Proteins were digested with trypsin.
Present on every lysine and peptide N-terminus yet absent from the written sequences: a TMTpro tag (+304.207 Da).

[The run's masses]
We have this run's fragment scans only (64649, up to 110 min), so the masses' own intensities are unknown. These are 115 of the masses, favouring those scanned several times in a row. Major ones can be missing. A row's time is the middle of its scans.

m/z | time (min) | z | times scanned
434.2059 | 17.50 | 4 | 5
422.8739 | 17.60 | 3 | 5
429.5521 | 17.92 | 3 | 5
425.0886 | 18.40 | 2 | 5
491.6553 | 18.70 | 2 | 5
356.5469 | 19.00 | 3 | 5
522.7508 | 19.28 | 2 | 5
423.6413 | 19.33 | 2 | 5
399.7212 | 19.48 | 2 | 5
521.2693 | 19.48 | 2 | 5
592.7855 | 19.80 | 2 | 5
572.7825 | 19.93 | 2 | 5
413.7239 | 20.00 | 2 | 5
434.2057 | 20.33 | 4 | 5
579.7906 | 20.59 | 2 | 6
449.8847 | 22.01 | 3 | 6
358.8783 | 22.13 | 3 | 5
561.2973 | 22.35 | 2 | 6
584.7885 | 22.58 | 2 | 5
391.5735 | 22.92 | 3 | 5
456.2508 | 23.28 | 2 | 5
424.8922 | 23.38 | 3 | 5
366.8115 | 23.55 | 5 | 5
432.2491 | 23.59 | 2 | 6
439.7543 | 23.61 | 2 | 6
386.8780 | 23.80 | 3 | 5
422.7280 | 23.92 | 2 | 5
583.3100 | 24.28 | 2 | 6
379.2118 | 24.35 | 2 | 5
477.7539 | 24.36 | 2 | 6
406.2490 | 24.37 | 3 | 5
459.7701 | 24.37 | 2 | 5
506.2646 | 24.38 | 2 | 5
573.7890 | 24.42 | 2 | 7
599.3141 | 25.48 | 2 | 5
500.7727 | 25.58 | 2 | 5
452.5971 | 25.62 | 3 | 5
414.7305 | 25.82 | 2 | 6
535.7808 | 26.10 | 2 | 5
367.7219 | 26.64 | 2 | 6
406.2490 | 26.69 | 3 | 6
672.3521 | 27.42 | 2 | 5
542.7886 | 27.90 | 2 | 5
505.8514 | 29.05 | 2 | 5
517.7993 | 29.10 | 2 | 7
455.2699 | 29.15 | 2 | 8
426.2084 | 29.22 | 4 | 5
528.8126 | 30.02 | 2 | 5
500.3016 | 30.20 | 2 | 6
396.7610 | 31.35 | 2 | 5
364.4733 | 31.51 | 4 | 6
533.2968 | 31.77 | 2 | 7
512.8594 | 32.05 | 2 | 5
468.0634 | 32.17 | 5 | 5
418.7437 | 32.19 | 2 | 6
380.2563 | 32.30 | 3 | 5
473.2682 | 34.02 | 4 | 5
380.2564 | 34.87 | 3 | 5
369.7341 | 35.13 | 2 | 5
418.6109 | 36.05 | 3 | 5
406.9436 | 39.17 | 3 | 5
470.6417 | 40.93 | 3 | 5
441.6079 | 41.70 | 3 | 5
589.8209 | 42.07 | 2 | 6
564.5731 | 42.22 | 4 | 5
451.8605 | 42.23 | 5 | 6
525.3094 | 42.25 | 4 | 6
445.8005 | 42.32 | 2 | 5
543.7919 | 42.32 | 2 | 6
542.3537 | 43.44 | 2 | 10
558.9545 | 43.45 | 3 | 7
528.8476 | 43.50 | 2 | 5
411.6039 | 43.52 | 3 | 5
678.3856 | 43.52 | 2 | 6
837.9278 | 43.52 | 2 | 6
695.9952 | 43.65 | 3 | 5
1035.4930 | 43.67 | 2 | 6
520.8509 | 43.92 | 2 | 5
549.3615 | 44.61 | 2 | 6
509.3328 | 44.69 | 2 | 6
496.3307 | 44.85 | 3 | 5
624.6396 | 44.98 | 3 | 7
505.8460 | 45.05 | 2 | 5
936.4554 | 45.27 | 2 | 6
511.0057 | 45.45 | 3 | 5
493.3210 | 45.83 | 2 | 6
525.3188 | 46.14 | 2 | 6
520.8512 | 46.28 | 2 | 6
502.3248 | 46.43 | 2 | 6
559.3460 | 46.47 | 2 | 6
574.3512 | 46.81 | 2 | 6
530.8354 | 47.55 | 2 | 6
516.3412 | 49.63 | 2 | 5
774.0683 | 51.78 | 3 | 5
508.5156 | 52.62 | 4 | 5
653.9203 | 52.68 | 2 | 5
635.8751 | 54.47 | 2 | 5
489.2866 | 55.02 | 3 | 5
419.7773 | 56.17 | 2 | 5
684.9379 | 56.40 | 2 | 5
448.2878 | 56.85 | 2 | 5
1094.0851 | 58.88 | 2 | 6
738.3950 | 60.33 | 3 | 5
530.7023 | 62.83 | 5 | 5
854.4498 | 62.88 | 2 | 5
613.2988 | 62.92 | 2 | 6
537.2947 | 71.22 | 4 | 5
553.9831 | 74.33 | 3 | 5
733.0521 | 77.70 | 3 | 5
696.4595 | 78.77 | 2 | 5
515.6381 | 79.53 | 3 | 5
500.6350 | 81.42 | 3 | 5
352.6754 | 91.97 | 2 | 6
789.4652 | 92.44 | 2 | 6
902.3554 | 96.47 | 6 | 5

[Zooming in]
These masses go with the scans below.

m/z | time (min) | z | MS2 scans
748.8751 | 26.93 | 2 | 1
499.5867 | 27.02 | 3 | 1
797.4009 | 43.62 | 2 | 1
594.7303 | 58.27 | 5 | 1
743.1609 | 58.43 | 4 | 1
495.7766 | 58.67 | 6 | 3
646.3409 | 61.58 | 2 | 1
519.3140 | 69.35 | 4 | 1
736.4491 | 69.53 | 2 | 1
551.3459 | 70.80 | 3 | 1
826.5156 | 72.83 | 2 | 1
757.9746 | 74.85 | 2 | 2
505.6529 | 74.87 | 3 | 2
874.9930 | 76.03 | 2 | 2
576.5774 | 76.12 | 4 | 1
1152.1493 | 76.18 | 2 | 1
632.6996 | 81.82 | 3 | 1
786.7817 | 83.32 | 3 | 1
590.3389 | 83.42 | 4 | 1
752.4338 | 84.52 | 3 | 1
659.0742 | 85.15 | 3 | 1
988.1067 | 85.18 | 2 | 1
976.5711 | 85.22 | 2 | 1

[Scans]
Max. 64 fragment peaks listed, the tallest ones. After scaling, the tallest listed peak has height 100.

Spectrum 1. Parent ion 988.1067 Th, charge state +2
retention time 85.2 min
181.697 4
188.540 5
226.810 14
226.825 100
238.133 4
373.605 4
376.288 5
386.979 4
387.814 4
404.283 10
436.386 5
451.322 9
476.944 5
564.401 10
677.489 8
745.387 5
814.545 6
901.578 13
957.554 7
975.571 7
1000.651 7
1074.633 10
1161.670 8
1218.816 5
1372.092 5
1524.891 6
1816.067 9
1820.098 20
Matched peaks:
901.578 → y5
1074.633 → b7
404.283 → b1
564.401 → y2
451.322 → y1
677.489 → y3
1161.670 → b8
975.571 → b6
957.554 → b6-H2O
1000.651 → y6
814.545 → y4
1524.891 → b11
376.288 → a1
Suggested sequence: VVEETLVSHLLK
Chance of being right: 0.99

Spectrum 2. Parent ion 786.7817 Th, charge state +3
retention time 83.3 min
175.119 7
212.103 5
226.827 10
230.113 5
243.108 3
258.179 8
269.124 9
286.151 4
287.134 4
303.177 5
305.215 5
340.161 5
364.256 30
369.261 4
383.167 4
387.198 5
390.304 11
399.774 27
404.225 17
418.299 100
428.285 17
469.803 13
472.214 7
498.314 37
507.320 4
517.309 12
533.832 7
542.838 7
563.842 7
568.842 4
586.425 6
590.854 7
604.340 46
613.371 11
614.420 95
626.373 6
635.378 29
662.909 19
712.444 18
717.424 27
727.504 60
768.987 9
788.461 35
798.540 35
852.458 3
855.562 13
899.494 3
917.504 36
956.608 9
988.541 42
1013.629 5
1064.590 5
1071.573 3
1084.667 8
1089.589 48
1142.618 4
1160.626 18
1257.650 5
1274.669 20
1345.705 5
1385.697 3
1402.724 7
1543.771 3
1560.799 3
Matched peaks:
418.299 → b1
614.420 → b3
727.504 → b4
1089.589 → y10
604.340 → y5
988.541 → y9
917.504 → y8
788.461 → y7
798.540 → b5
717.424 → y6
1274.669 → y12
1160.626 → y11
404.225 → y3
855.562 → b6
517.309 → y4
390.304 → a1
956.608 → b7
269.124 → internal NAT-H2O
1084.667 → b9
1402.724 → y14
175.119 → y1
586.425 → a3
1345.705 → y13
305.215 → whole tag
303.177 → y2
1257.650 → y12-NH3
1013.629 → b8
212.103 → internal TQ-H2O
387.198 → y3-NH3
230.113 → internal TQ
286.151 → y2-NH3
287.134 → internal NAT
1142.618 → y11-H2O
899.494 → y8-H2O
1071.573 → y10-H2O
1543.771 → y16-NH3
1560.799 → y16
243.108 → internal GAN
1385.697 → y14-NH3
Suggested sequence: IPVIAGTGANATAEAISLTQR
Chance of being right: 0.99

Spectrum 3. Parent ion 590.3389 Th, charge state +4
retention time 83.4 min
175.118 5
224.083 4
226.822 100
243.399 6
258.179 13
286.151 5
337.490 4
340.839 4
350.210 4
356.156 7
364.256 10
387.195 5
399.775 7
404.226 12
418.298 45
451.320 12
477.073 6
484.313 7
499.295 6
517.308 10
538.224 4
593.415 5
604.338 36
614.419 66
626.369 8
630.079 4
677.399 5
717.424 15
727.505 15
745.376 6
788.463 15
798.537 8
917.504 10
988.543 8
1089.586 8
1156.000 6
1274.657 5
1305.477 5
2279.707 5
Same neutral mass as scan 2, in a different charge state and at about the same time. The peaks in common include scan 2's y4, y5, y6, y7, y8, y9, y10 and y12.
Matched peaks:
614.419 → b3
418.298 → b1
604.338 → y5
727.505 → b4
788.463 → y7
717.424 → y6
404.226 → y3
517.308 → y4
917.504 → y8
1089.586 → y10
988.543 → y9
798.537 → b5
499.295 → y4-H2O
1274.657 → y12
175.118 → y1
286.151 → y2-NH3
387.195 → y3-NH3
350.210 → y6-H2O(2+)
Suggested sequence: IPVIAGTGANATAEAISLTQR
Chance of being right: 0.99

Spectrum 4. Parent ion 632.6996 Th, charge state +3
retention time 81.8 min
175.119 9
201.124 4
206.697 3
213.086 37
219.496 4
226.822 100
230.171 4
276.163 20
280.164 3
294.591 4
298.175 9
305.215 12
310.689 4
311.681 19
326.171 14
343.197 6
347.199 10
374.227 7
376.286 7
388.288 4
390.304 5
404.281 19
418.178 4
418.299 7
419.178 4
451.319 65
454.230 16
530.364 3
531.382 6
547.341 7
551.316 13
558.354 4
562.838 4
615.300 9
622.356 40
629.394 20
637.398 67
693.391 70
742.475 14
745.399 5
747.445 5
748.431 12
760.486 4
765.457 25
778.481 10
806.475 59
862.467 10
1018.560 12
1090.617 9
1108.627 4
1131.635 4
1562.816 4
Matched peaks:
693.391 → b4
637.398 → y2
451.319 → y1
806.475 → b5
622.356 → b3
213.086 → internal PD
765.457 → y3
629.394 → b4-CH4SO
404.281 → b1
454.230 → internal PDIQ
742.475 → b5-CH4SO
326.171 → internal LPD
551.316 → b2
748.431 → y3-NH3
305.215 → whole tag
1018.560 → b7
778.481 → a5
1090.617 → y6
376.286 → a1
747.445 → y3-H2O
1131.635 → b8
310.689 → y2-NH3(2+)
558.354 → b3-CH4SO
Suggested sequence: VM[Oxidation]AALPDIQWK
Chance of being right: 0.99

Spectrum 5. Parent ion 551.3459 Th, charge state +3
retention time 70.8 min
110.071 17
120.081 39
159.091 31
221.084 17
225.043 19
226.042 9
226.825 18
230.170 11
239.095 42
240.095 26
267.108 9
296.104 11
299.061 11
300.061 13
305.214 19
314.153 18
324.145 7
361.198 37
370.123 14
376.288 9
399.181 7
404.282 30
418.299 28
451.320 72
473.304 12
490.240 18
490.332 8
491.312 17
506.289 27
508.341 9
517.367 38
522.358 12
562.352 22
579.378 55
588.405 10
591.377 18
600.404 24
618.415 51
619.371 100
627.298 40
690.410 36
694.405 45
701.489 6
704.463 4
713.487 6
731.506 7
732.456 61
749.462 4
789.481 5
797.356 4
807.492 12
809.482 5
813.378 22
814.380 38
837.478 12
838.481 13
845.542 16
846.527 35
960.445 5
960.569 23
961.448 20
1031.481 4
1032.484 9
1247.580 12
Matched peaks:
619.371 → b3
451.320 → y1
732.456 → b4
579.378 → y3
694.405 → y4
506.289 → b2
562.352 → y3-NH3
305.214 → whole tag
591.377 → a3
845.542 → b5
807.492 → y5
522.358 → y2
704.463 → a4
Suggested sequence: SNILIIN[Deamidated]GAK
Chance of being right: 0.90
Not ruled out: IQSVLLDQK (prob. 0.05)
The fragments do not clearly separate these candidates.

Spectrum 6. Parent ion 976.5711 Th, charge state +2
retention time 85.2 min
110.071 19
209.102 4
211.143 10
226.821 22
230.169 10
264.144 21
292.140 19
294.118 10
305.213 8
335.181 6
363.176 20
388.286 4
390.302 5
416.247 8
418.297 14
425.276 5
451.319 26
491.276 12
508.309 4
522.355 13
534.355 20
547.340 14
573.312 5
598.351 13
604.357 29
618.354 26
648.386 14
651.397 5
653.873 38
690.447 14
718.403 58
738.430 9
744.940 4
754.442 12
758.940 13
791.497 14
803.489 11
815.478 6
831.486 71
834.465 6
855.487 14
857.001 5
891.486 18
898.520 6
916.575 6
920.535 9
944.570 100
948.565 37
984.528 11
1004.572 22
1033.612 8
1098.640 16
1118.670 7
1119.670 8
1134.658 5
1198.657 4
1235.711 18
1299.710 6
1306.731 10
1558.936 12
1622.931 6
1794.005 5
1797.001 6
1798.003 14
Matched peaks:
948.565 → y6
451.319 → y1
1004.572 → b6
891.486 → b5
547.340 → b2
418.297 → b1
648.386 → b3
522.355 → y2
738.430 → y4
305.213 → whole tag
1119.670 → y8+i
1118.670 → y8
834.465 → b4
651.397 → y3
390.302 → a1
Suggested sequence: LETWGLPLSEAK
Chance of being right: 0.99
Apparently also in the isolation window: GELNILPGHAPLITTLETGVM[Oxidation]K [z=3] - b2 491.276, y2 598.351, b3 604.357, b4 718.403, y4 754.442, b5 831.486, y5 855.487, b6 944.570, y6 984.528, b8 1098.640, y8 1198.657, y9 1299.710, b10 1306.731, y12 1622.931

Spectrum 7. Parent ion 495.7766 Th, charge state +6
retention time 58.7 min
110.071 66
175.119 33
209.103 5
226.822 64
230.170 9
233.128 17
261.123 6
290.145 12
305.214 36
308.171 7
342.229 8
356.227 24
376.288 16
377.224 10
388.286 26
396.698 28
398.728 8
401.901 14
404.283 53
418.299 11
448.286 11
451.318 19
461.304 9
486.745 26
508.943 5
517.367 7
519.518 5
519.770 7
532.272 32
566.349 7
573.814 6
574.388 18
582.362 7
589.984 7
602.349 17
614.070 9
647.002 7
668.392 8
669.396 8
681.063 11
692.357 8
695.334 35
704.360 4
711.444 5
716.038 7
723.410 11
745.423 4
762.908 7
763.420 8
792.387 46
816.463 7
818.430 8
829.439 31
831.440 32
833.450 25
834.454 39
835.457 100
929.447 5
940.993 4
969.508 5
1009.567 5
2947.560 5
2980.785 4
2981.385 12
Matched peaks:
110.071 → immonium H
404.283 → b1
792.387 → y6
305.214 → whole tag
695.334 → y5
175.119 → y1
532.272 → y4
396.698 → y6(2+)
356.227 → b4(2+)
574.388 → b3
602.349 → b9(2+)
233.128 → internal PY-CO
376.288 → a1
401.901 → b9(3+)
290.145 → y2
681.063 → b13(3+)
448.286 → b6(2+)
723.410 → b11(2+)
818.430 → y18(3+)
692.357 → y14(3+)
308.171 → internal IGH
517.367 → b2
716.038 → y15(3+)
762.908 → y9(2+)
261.123 → internal PY
508.943 → y9(3+)
711.444 → b4
929.447 → y7
209.103 → internal AH
969.508 → y13(2+)
940.993 → y12(2+)
Suggested sequence: VIGHLAHGNLEYKHPYLEDR
Chance of being right: 0.99

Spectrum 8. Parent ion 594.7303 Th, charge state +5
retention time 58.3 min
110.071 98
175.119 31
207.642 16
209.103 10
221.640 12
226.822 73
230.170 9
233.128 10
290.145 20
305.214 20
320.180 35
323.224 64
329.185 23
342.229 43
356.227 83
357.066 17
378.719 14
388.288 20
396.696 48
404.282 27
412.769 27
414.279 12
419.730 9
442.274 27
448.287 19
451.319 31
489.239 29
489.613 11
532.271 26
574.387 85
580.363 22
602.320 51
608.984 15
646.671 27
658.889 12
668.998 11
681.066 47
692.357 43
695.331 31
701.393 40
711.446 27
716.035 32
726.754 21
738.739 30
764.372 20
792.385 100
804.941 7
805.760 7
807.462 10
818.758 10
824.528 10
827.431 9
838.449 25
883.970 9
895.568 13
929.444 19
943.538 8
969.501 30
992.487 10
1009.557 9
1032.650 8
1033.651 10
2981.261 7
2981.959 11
The same neutral mass as scan 7, in a different charge state and at about the same time. Recurring here: that scan's y4, y5, y6, y6(2+), y7, y13(2+), y14(3+) and y15(3+).
Matched peaks:
792.385 → y6
110.071 → immonium H
574.387 → b3
356.227 → b4(2+)
396.696 → y6(2+)
681.066 → b13(3+)
692.357 → y14(3+)
716.035 → y15(3+)
175.119 → y1
695.331 → y5
969.501 → y13(2+)
711.446 → b4
412.769 → b5(2+)
646.671 → y13(3+)
404.282 → b1
532.271 → y4
726.754 → b14(3+)
305.214 → whole tag
290.145 → y2
929.444 → y7
448.287 → b6(2+)
895.568 → b6
658.889 → b10(2+)
209.103 → internal AH
824.528 → b5
883.970 → y11(2+)
827.431 → y10(2+)
804.941 → b12(2+)
Suggested sequence: VIGHLAHGNLEYKHPYLEDR
Chance of being right: 0.99

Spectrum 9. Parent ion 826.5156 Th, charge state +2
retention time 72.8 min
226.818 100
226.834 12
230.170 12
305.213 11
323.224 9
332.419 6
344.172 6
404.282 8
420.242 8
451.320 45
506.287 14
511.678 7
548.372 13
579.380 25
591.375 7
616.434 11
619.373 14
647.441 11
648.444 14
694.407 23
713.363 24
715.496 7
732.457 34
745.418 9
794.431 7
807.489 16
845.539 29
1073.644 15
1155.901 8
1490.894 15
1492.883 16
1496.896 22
Same neutral mass as scan 5, at another charge, but 2 min later. Recurring here: scan 5's b2, b3, b4, b5, y1, y3, y4 and y5.
Matched peaks:
451.320 → y1
732.457 → b4
845.539 → b5
579.380 → y3
694.407 → y4
807.489 → y5
1073.644 → b7
619.373 → b3
506.287 → b2
305.213 → whole tag
591.375 → a3
Suggested sequence: SNILIIN[Deamidated]GAK
Chance of being right: 0.98

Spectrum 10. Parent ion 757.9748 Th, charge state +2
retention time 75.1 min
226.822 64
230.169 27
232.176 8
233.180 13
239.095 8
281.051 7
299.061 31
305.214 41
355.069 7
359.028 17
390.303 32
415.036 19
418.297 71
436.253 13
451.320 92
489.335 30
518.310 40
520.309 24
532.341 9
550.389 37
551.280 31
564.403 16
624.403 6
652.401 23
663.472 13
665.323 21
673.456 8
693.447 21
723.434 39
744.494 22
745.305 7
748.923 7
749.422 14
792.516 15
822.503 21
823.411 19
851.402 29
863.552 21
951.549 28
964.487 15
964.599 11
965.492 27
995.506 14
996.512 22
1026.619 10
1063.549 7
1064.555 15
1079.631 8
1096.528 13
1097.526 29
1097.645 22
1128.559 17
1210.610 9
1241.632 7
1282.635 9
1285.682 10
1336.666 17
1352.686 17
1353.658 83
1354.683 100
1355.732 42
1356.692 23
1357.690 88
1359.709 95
Matched peaks:
451.320 → y1
418.297 → b1
305.214 → whole tag
723.434 → b4
390.303 → a1
489.335 → b2
951.549 → b6
652.401 → b3
1097.645 → y7
822.503 → b5
693.447 → y3
863.552 → y5
564.403 → y2
792.516 → y4
1026.619 → y6
1079.631 → y7-H2O
624.403 → a3
Suggested sequence: IAYAVELK
Chance of being right: 0.99
Apparently also in the isolation window: MDNWIVK [z=2] - y2 550.389, b2 551.280, y3 663.472, b3 665.323, b4 851.402, b5 964.487, b6 1063.549

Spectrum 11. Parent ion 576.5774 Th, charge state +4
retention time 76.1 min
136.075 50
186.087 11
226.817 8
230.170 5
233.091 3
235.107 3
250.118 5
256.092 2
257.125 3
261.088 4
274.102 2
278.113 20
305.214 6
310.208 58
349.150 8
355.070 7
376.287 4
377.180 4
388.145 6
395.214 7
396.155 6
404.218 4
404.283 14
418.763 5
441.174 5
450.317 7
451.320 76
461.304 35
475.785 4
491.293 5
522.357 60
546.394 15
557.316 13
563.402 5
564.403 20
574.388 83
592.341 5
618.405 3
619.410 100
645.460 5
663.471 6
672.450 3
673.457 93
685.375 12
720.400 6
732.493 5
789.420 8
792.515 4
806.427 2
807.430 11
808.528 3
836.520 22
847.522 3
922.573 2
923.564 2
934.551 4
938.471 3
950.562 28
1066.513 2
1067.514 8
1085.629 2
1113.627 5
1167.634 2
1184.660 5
Matched peaks:
619.410 → y3
673.457 → b4
574.388 → b3
451.320 → y1
522.357 → y2
310.208 → y3(2+)
136.075 → immonium Y
461.304 → b2
950.562 → b6
836.520 → b5
278.113 → internal YN
546.394 → a3
404.283 → b1
186.087 → internal AN
349.150 → internal NYA
388.145 → internal NASD
305.214 → whole tag
1113.627 → b7
250.118 → internal YN-CO
645.460 → a4
732.493 → y4
1184.660 → b8
441.174 → internal YNY
934.551 → y6
377.180 → internal VYN
376.287 → a1
257.125 → internal ANA
847.522 → y5
235.107 → internal YA
808.528 → a5
274.102 → internal ASD
256.092 → internal ASD-H2O
922.573 → a6
1085.629 → a7
1167.634 → b8-NH3
Suggested sequence: VGIVYNYANASDLPAK
Chance of being right: 0.99
Apparently also in the isolation window: WTQSMEVLK [z=3] - y2 564.403, b2 592.341, y3 663.471, b3 720.400, y4 792.515, b4 807.430, b5 938.471, b6 1067.514

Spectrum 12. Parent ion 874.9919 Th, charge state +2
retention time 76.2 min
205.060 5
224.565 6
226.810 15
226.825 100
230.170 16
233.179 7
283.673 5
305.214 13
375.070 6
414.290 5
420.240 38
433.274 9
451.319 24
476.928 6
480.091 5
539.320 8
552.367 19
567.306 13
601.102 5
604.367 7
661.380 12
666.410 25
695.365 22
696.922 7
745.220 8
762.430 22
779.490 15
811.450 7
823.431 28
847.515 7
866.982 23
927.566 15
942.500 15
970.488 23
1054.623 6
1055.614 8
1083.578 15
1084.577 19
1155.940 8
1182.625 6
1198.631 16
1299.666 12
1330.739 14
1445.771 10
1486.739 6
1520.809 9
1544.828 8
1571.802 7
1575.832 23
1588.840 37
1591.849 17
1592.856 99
Matched peaks:
420.240 → b1
823.431 → b4
666.410 → y3
451.319 → y1
970.488 → b5
695.365 → b3
552.367 → y2
1084.577 → b6+i
1083.578 → b6
779.490 → y4
942.500 → a5
567.306 → b2
305.214 → whole tag
539.320 → a2
1054.623 → y6
Suggested sequence: DFQQFLNTK
Chance of being right: 0.99

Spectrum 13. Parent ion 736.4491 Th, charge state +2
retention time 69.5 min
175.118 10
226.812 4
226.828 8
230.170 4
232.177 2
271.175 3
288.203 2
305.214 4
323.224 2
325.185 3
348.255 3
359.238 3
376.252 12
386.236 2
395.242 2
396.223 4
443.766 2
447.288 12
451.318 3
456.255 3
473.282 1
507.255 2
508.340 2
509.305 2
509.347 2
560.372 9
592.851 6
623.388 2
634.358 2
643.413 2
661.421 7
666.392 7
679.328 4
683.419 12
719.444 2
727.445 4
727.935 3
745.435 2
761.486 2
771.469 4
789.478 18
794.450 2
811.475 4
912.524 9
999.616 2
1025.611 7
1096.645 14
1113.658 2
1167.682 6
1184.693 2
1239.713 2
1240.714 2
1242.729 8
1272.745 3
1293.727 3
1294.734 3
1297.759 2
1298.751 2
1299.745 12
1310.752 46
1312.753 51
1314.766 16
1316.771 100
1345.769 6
Matched peaks:
789.478 → b5
1096.645 → y10
376.252 → b1
447.288 → b2
683.419 → y6
175.118 → y1
560.372 → b3
912.524 → y8
1025.611 → y9
666.392 → y6-NH3
661.421 → b4
771.469 → b5-H2O
305.214 → whole tag
727.445 → prec-H2O(2+)
811.475 → y7
396.223 → internal PLNA
348.255 → a1
727.935 → prec-NH3(2+)
325.185 → internal PLN
359.238 → y3
456.255 → y4-NH3
271.175 → y2-NH3
761.486 → a5
1113.658 → b8
1184.693 → b9
509.305 → internal PLNAL
999.616 → b7
643.413 → b4-H2O
794.450 → y7-NH3
288.203 → y2
473.282 → y4
Suggested sequence: AALTQPLNALR
Chance of being right: 0.99

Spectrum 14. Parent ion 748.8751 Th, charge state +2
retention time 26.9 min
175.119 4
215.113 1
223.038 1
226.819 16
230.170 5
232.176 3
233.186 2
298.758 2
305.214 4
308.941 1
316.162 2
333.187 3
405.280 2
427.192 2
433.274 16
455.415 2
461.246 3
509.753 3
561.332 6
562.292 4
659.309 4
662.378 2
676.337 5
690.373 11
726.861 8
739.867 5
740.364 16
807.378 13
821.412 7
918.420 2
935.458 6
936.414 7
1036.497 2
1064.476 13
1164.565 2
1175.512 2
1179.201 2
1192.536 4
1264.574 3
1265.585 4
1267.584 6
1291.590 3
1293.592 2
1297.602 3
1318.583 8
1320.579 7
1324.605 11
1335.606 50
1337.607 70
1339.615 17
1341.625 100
Matched peaks:
740.364 → prec-NH3(2+)
433.274 → b1
807.378 → y7
1064.476 → y9
690.373 → b3
821.412 → b4
936.414 → y8
935.458 → b5
561.332 → b2
739.867 → prec-H2O(2+)
676.337 → y6
305.214 → whole tag
659.309 → y6-NH3
562.292 → y5
175.119 → y1
333.187 → y3
461.246 → y4
405.280 → a1
316.162 → y3-NH3
1036.497 → b6
1164.565 → b7
662.378 → a3
215.113 → y2-NH3
Suggested sequence: QQEMNTQTGR
Chance of being right: 0.99

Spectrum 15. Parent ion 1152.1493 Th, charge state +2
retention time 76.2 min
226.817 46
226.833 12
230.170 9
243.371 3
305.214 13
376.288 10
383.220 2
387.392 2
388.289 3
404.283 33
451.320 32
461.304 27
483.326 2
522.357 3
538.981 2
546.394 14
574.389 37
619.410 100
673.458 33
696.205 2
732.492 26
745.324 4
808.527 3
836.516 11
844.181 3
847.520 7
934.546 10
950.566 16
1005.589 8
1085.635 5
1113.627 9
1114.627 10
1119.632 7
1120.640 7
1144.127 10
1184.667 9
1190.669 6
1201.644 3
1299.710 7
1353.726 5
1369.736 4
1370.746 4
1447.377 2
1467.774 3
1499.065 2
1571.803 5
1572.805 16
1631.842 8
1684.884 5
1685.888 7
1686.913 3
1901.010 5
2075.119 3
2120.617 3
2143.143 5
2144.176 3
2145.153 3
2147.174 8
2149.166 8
Same neutral mass as scan 11, in a different charge state and at about the same time. The peaks in common include that scan's b7, b8, y1, y2, y3, y4, y5 and y6.
Matched peaks:
619.410 → y3
574.389 → b3
673.458 → b4
404.283 → b1
451.320 → y1
461.304 → b2
732.492 → y4
950.566 → b6
546.394 → a3
305.214 → whole tag
836.516 → b5
934.546 → y6
1114.627 → b7+i
376.288 → a1
1113.627 → b7
1184.667 → b8
1005.589 → y7
1685.888 → b13+i
847.520 → y5
1120.640 → y8+i
1119.632 → y8
1190.669 → y9
1353.726 → y10
1684.884 → b13
1571.803 → b12
1085.635 → a7
1370.746 → b10+i
1369.736 → b10
522.357 → y2
1467.774 → y11
808.527 → a5
Suggested sequence: VGIVYNYANASDLPAK
Chance of being right: 0.99

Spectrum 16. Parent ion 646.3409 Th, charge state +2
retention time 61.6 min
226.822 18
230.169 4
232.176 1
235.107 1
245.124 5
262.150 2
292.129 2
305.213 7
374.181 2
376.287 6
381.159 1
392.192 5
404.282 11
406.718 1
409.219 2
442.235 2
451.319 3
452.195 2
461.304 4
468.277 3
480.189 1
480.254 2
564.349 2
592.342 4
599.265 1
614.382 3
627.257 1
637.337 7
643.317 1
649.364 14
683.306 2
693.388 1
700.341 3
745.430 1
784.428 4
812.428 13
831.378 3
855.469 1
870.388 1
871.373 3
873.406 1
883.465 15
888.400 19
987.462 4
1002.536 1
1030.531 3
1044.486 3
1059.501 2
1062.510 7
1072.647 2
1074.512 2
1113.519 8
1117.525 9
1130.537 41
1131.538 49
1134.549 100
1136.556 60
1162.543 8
Matched peaks:
888.400 → y8
883.465 → b6
649.364 → b4
812.428 → b5
404.282 → b1
305.213 → whole tag
637.337 → prec-H2O(2+)
376.287 → a1
392.192 → y3-NH3
245.124 → y2-NH3
592.342 → b3
784.428 → a5
461.304 → b2
700.341 → y6
1030.531 → b7
871.373 → y8-NH3
831.378 → y7
262.150 → y2
480.254 → y4
409.219 → y3
292.129 → internal GYA
683.306 → y6-NH3
564.349 → a3
643.317 → y5
1002.536 → a7
855.469 → a6
870.388 → y8-H2O
Suggested sequence: VGMGYAFSR
Chance of being right: 0.99

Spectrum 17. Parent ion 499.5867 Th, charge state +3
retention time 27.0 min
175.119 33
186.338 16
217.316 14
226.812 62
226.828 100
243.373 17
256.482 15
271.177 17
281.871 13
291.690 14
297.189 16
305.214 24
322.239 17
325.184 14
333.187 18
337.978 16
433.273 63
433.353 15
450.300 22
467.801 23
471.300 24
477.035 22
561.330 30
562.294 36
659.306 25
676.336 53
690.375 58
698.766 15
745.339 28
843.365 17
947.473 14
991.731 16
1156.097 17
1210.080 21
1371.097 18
Same neutral mass as scan 14, in a different charge state and at about the same time. Shared peaks include scan 14's b1, b2, b3, y1, y3, y5 and y6.
Matched peaks:
433.273 → b1
690.375 → b3
676.336 → y6
562.294 → y5
175.119 → y1
561.330 → b2
659.306 → y6-NH3
305.214 → whole tag
333.187 → y3
Suggested sequence: QQEMNTQTGR
Chance of being right: 0.99

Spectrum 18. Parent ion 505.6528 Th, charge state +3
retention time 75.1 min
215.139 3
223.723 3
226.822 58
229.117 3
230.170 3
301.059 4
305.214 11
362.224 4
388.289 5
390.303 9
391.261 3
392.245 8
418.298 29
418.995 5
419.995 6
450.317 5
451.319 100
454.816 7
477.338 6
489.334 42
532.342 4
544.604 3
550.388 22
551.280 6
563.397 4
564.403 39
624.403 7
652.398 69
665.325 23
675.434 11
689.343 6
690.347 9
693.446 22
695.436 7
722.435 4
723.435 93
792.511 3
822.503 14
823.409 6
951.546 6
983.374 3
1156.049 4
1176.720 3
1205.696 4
Same neutral mass as scan 10, at another charge and at about the same time. Shared peaks include that scan's b3, b4, b5, b6, y1, y2, y3 and y4.
Matched peaks:
451.319 → y1
723.435 → b4
652.398 → b3
489.334 → b2
564.403 → y2
418.298 → b1
693.446 → y3
822.503 → b5
675.434 → y3-H2O
305.214 → whole tag
390.303 → a1
695.436 → a4
624.403 → a3
951.546 → b6
792.511 → y4
229.117 → internal VE
Suggested sequence: IAYAVELK
Chance of being right: 0.99

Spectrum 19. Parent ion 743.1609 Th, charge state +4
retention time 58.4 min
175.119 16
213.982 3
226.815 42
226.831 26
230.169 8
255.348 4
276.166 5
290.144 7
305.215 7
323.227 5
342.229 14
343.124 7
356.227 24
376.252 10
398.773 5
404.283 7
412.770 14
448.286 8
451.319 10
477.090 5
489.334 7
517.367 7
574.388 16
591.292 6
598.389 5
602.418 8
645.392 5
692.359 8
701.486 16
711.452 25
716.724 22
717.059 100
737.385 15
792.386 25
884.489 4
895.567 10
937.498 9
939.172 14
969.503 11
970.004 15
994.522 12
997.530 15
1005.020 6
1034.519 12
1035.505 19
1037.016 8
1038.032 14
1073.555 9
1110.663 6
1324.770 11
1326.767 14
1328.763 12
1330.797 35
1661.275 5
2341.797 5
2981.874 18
The same neutral mass as scan 8, in a different charge state and at about the same time. The peaks in common include scan 8's b5(2+), b6, b6(2+), y1, y2, y6, y13(2+) and y14(3+).
Matched peaks:
792.386 → y6
711.452 → b4
356.227 → b4(2+)
175.119 → y1
574.388 → b3
970.004 → y13(2+)+i
1038.032 → y14(2+)
412.770 → b5(2+)
969.503 → y13(2+)
895.567 → b6
1073.555 → y15(2+)
692.359 → y14(3+)
448.286 → b6(2+)
290.144 → y2
404.283 → b1
517.367 → b2
305.215 → whole tag
Suggested sequence: VIGHLAHGNLEYKHPYLEDR
Chance of being right: 0.99

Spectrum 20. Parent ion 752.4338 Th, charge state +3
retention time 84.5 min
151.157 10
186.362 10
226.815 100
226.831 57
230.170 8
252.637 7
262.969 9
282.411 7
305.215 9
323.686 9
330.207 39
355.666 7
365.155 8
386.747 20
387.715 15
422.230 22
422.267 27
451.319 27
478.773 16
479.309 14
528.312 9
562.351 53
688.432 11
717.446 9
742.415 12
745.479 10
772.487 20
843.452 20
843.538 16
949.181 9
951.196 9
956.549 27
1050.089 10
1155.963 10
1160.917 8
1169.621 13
Matched peaks:
562.351 → b3
956.549 → y6
451.319 → y1
422.230 → y5(2+)
843.452 → y5
772.487 → b5
478.773 → y6(2+)
742.415 → y4
528.312 → y7(2+)
305.215 → whole tag
Suggested sequence: GSLPIALDEVITD[Dehydrated]GHK
Chance of being right: 0.85

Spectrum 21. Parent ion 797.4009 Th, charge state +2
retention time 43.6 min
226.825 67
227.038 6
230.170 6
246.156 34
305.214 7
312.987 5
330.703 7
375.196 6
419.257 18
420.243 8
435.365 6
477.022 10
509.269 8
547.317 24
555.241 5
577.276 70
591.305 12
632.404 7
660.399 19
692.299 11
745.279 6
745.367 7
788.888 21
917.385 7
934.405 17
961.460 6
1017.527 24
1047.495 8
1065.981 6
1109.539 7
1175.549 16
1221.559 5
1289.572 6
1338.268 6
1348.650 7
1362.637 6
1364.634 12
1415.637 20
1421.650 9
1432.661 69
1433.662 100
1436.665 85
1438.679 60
Matched peaks:
577.276 → y5
246.156 → y2
1017.527 → b6
547.317 → b2
788.888 → prec-NH3(2+)
660.399 → b3
419.257 → b1
934.405 → y8
1175.549 → y10
692.299 → y6
1047.495 → y9
1348.650 → b9
632.404 → a3
305.214 → whole tag
917.385 → y8-NH3
375.196 → y3
Suggested sequence: NQIQNDMAEAR
Chance of being right: 0.99

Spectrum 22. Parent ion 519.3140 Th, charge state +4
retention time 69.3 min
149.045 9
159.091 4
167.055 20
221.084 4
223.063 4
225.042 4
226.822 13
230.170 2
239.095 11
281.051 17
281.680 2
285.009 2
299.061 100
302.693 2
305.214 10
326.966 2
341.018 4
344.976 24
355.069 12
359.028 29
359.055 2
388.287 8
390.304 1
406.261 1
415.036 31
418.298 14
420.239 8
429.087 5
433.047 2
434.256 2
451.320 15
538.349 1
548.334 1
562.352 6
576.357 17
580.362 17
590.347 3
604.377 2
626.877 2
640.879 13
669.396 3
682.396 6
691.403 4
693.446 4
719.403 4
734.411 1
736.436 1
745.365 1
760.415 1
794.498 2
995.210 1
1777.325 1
Matched peaks:
576.357 → b4(2+)
580.362 → y2
451.320 → y1
418.298 → b1
640.879 → b5(2+)
305.214 → whole tag
682.396 → b6-H2O(2+)
562.352 → y2-H2O
691.403 → b6(2+)
693.446 → y3
159.091 → immonium W
719.403 → b3
604.377 → b2
281.680 → y2-H2O(2+)
794.498 → y4
390.304 → a1
734.411 → internal WDK
Suggested sequence: LWDKETLEK
Chance of being right: 0.99

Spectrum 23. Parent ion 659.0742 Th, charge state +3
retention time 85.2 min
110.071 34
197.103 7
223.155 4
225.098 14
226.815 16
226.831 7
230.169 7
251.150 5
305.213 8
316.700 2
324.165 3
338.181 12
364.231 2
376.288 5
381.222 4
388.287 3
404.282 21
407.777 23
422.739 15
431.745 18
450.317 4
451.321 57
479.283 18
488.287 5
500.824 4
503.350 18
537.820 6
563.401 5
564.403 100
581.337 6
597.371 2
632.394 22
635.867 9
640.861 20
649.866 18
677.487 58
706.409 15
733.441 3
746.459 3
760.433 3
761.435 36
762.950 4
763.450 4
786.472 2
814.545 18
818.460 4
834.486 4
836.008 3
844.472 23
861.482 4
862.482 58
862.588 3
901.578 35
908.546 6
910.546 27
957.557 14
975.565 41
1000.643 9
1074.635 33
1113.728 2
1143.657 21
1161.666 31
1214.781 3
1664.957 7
The same neutral mass as scan 1, at another charge and at about the same time. Shared peaks include scan 1's b7, b8, y1, y2, y3, y4, y5 and y6.
Matched peaks:
564.403 → y2
677.487 → y3
862.482 → b5
451.321 → y1
975.565 → b6
761.435 → b4
901.578 → y5
110.071 → immonium H
1074.635 → b7
1161.666 → b8
844.472 → b5-H2O
407.777 → y4(2+)
632.394 → b3
1143.657 → b8-H2O
404.282 → b1
640.861 → b9-H2O(2+)
503.350 → b2
649.866 → b9(2+)
814.545 → y4
706.409 → b10(2+)
225.098 → internal SH
957.557 → b6-H2O
338.181 → internal SHL
1000.643 → y6
305.213 → whole tag
197.103 → internal SH-CO
376.288 → a1
251.150 → internal HL
223.155 → internal HL-CO
500.824 → y6(2+)
763.450 → b11(2+)+i
834.486 → a5
762.950 → b11(2+)
1214.781 → y8
733.441 → a4
324.165 → internal VSH
786.472 → y11(2+)
1113.728 → y7
364.231 → internal HLL
Suggested sequence: VVEETLVSHLLK
Chance of being right: 0.99

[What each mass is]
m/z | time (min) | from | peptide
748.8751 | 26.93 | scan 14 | QQEMNTQTGR
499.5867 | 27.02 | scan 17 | QQEMNTQTGR
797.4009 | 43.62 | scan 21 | NQIQNDMAEAR
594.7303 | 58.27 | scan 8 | VIGHLAHGNLEYKHPYLEDR
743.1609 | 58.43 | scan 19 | VIGHLAHGNLEYKHPYLEDR
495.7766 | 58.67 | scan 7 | VIGHLAHGNLEYKHPYLEDR
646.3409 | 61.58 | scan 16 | VGMGYAFSR
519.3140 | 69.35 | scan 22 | LWDKETLEK
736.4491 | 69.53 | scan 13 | AALTQPLNALR
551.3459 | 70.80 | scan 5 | SNILIIN[Deamidated]GAK
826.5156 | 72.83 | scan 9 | SNILIIN[Deamidated]GAK
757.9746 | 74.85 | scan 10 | IAYAVELK
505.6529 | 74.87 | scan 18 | IAYAVELK
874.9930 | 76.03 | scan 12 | DFQQFLNTK
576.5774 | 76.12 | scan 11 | VGIVYNYANASDLPAK
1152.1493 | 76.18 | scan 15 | VGIVYNYANASDLPAK
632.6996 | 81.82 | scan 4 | VM[Oxidation]AALPDIQWK
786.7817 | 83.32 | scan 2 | IPVIAGTGANATAEAISLTQR
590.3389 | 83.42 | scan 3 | IPVIAGTGANATAEAISLTQR
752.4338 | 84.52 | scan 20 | GSLPIALDEVITD[Dehydrated]GHK
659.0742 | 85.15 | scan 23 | VVEETLVSHLLK
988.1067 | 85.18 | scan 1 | VVEETLVSHLLK
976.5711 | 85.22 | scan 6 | LETWGLPLSEAK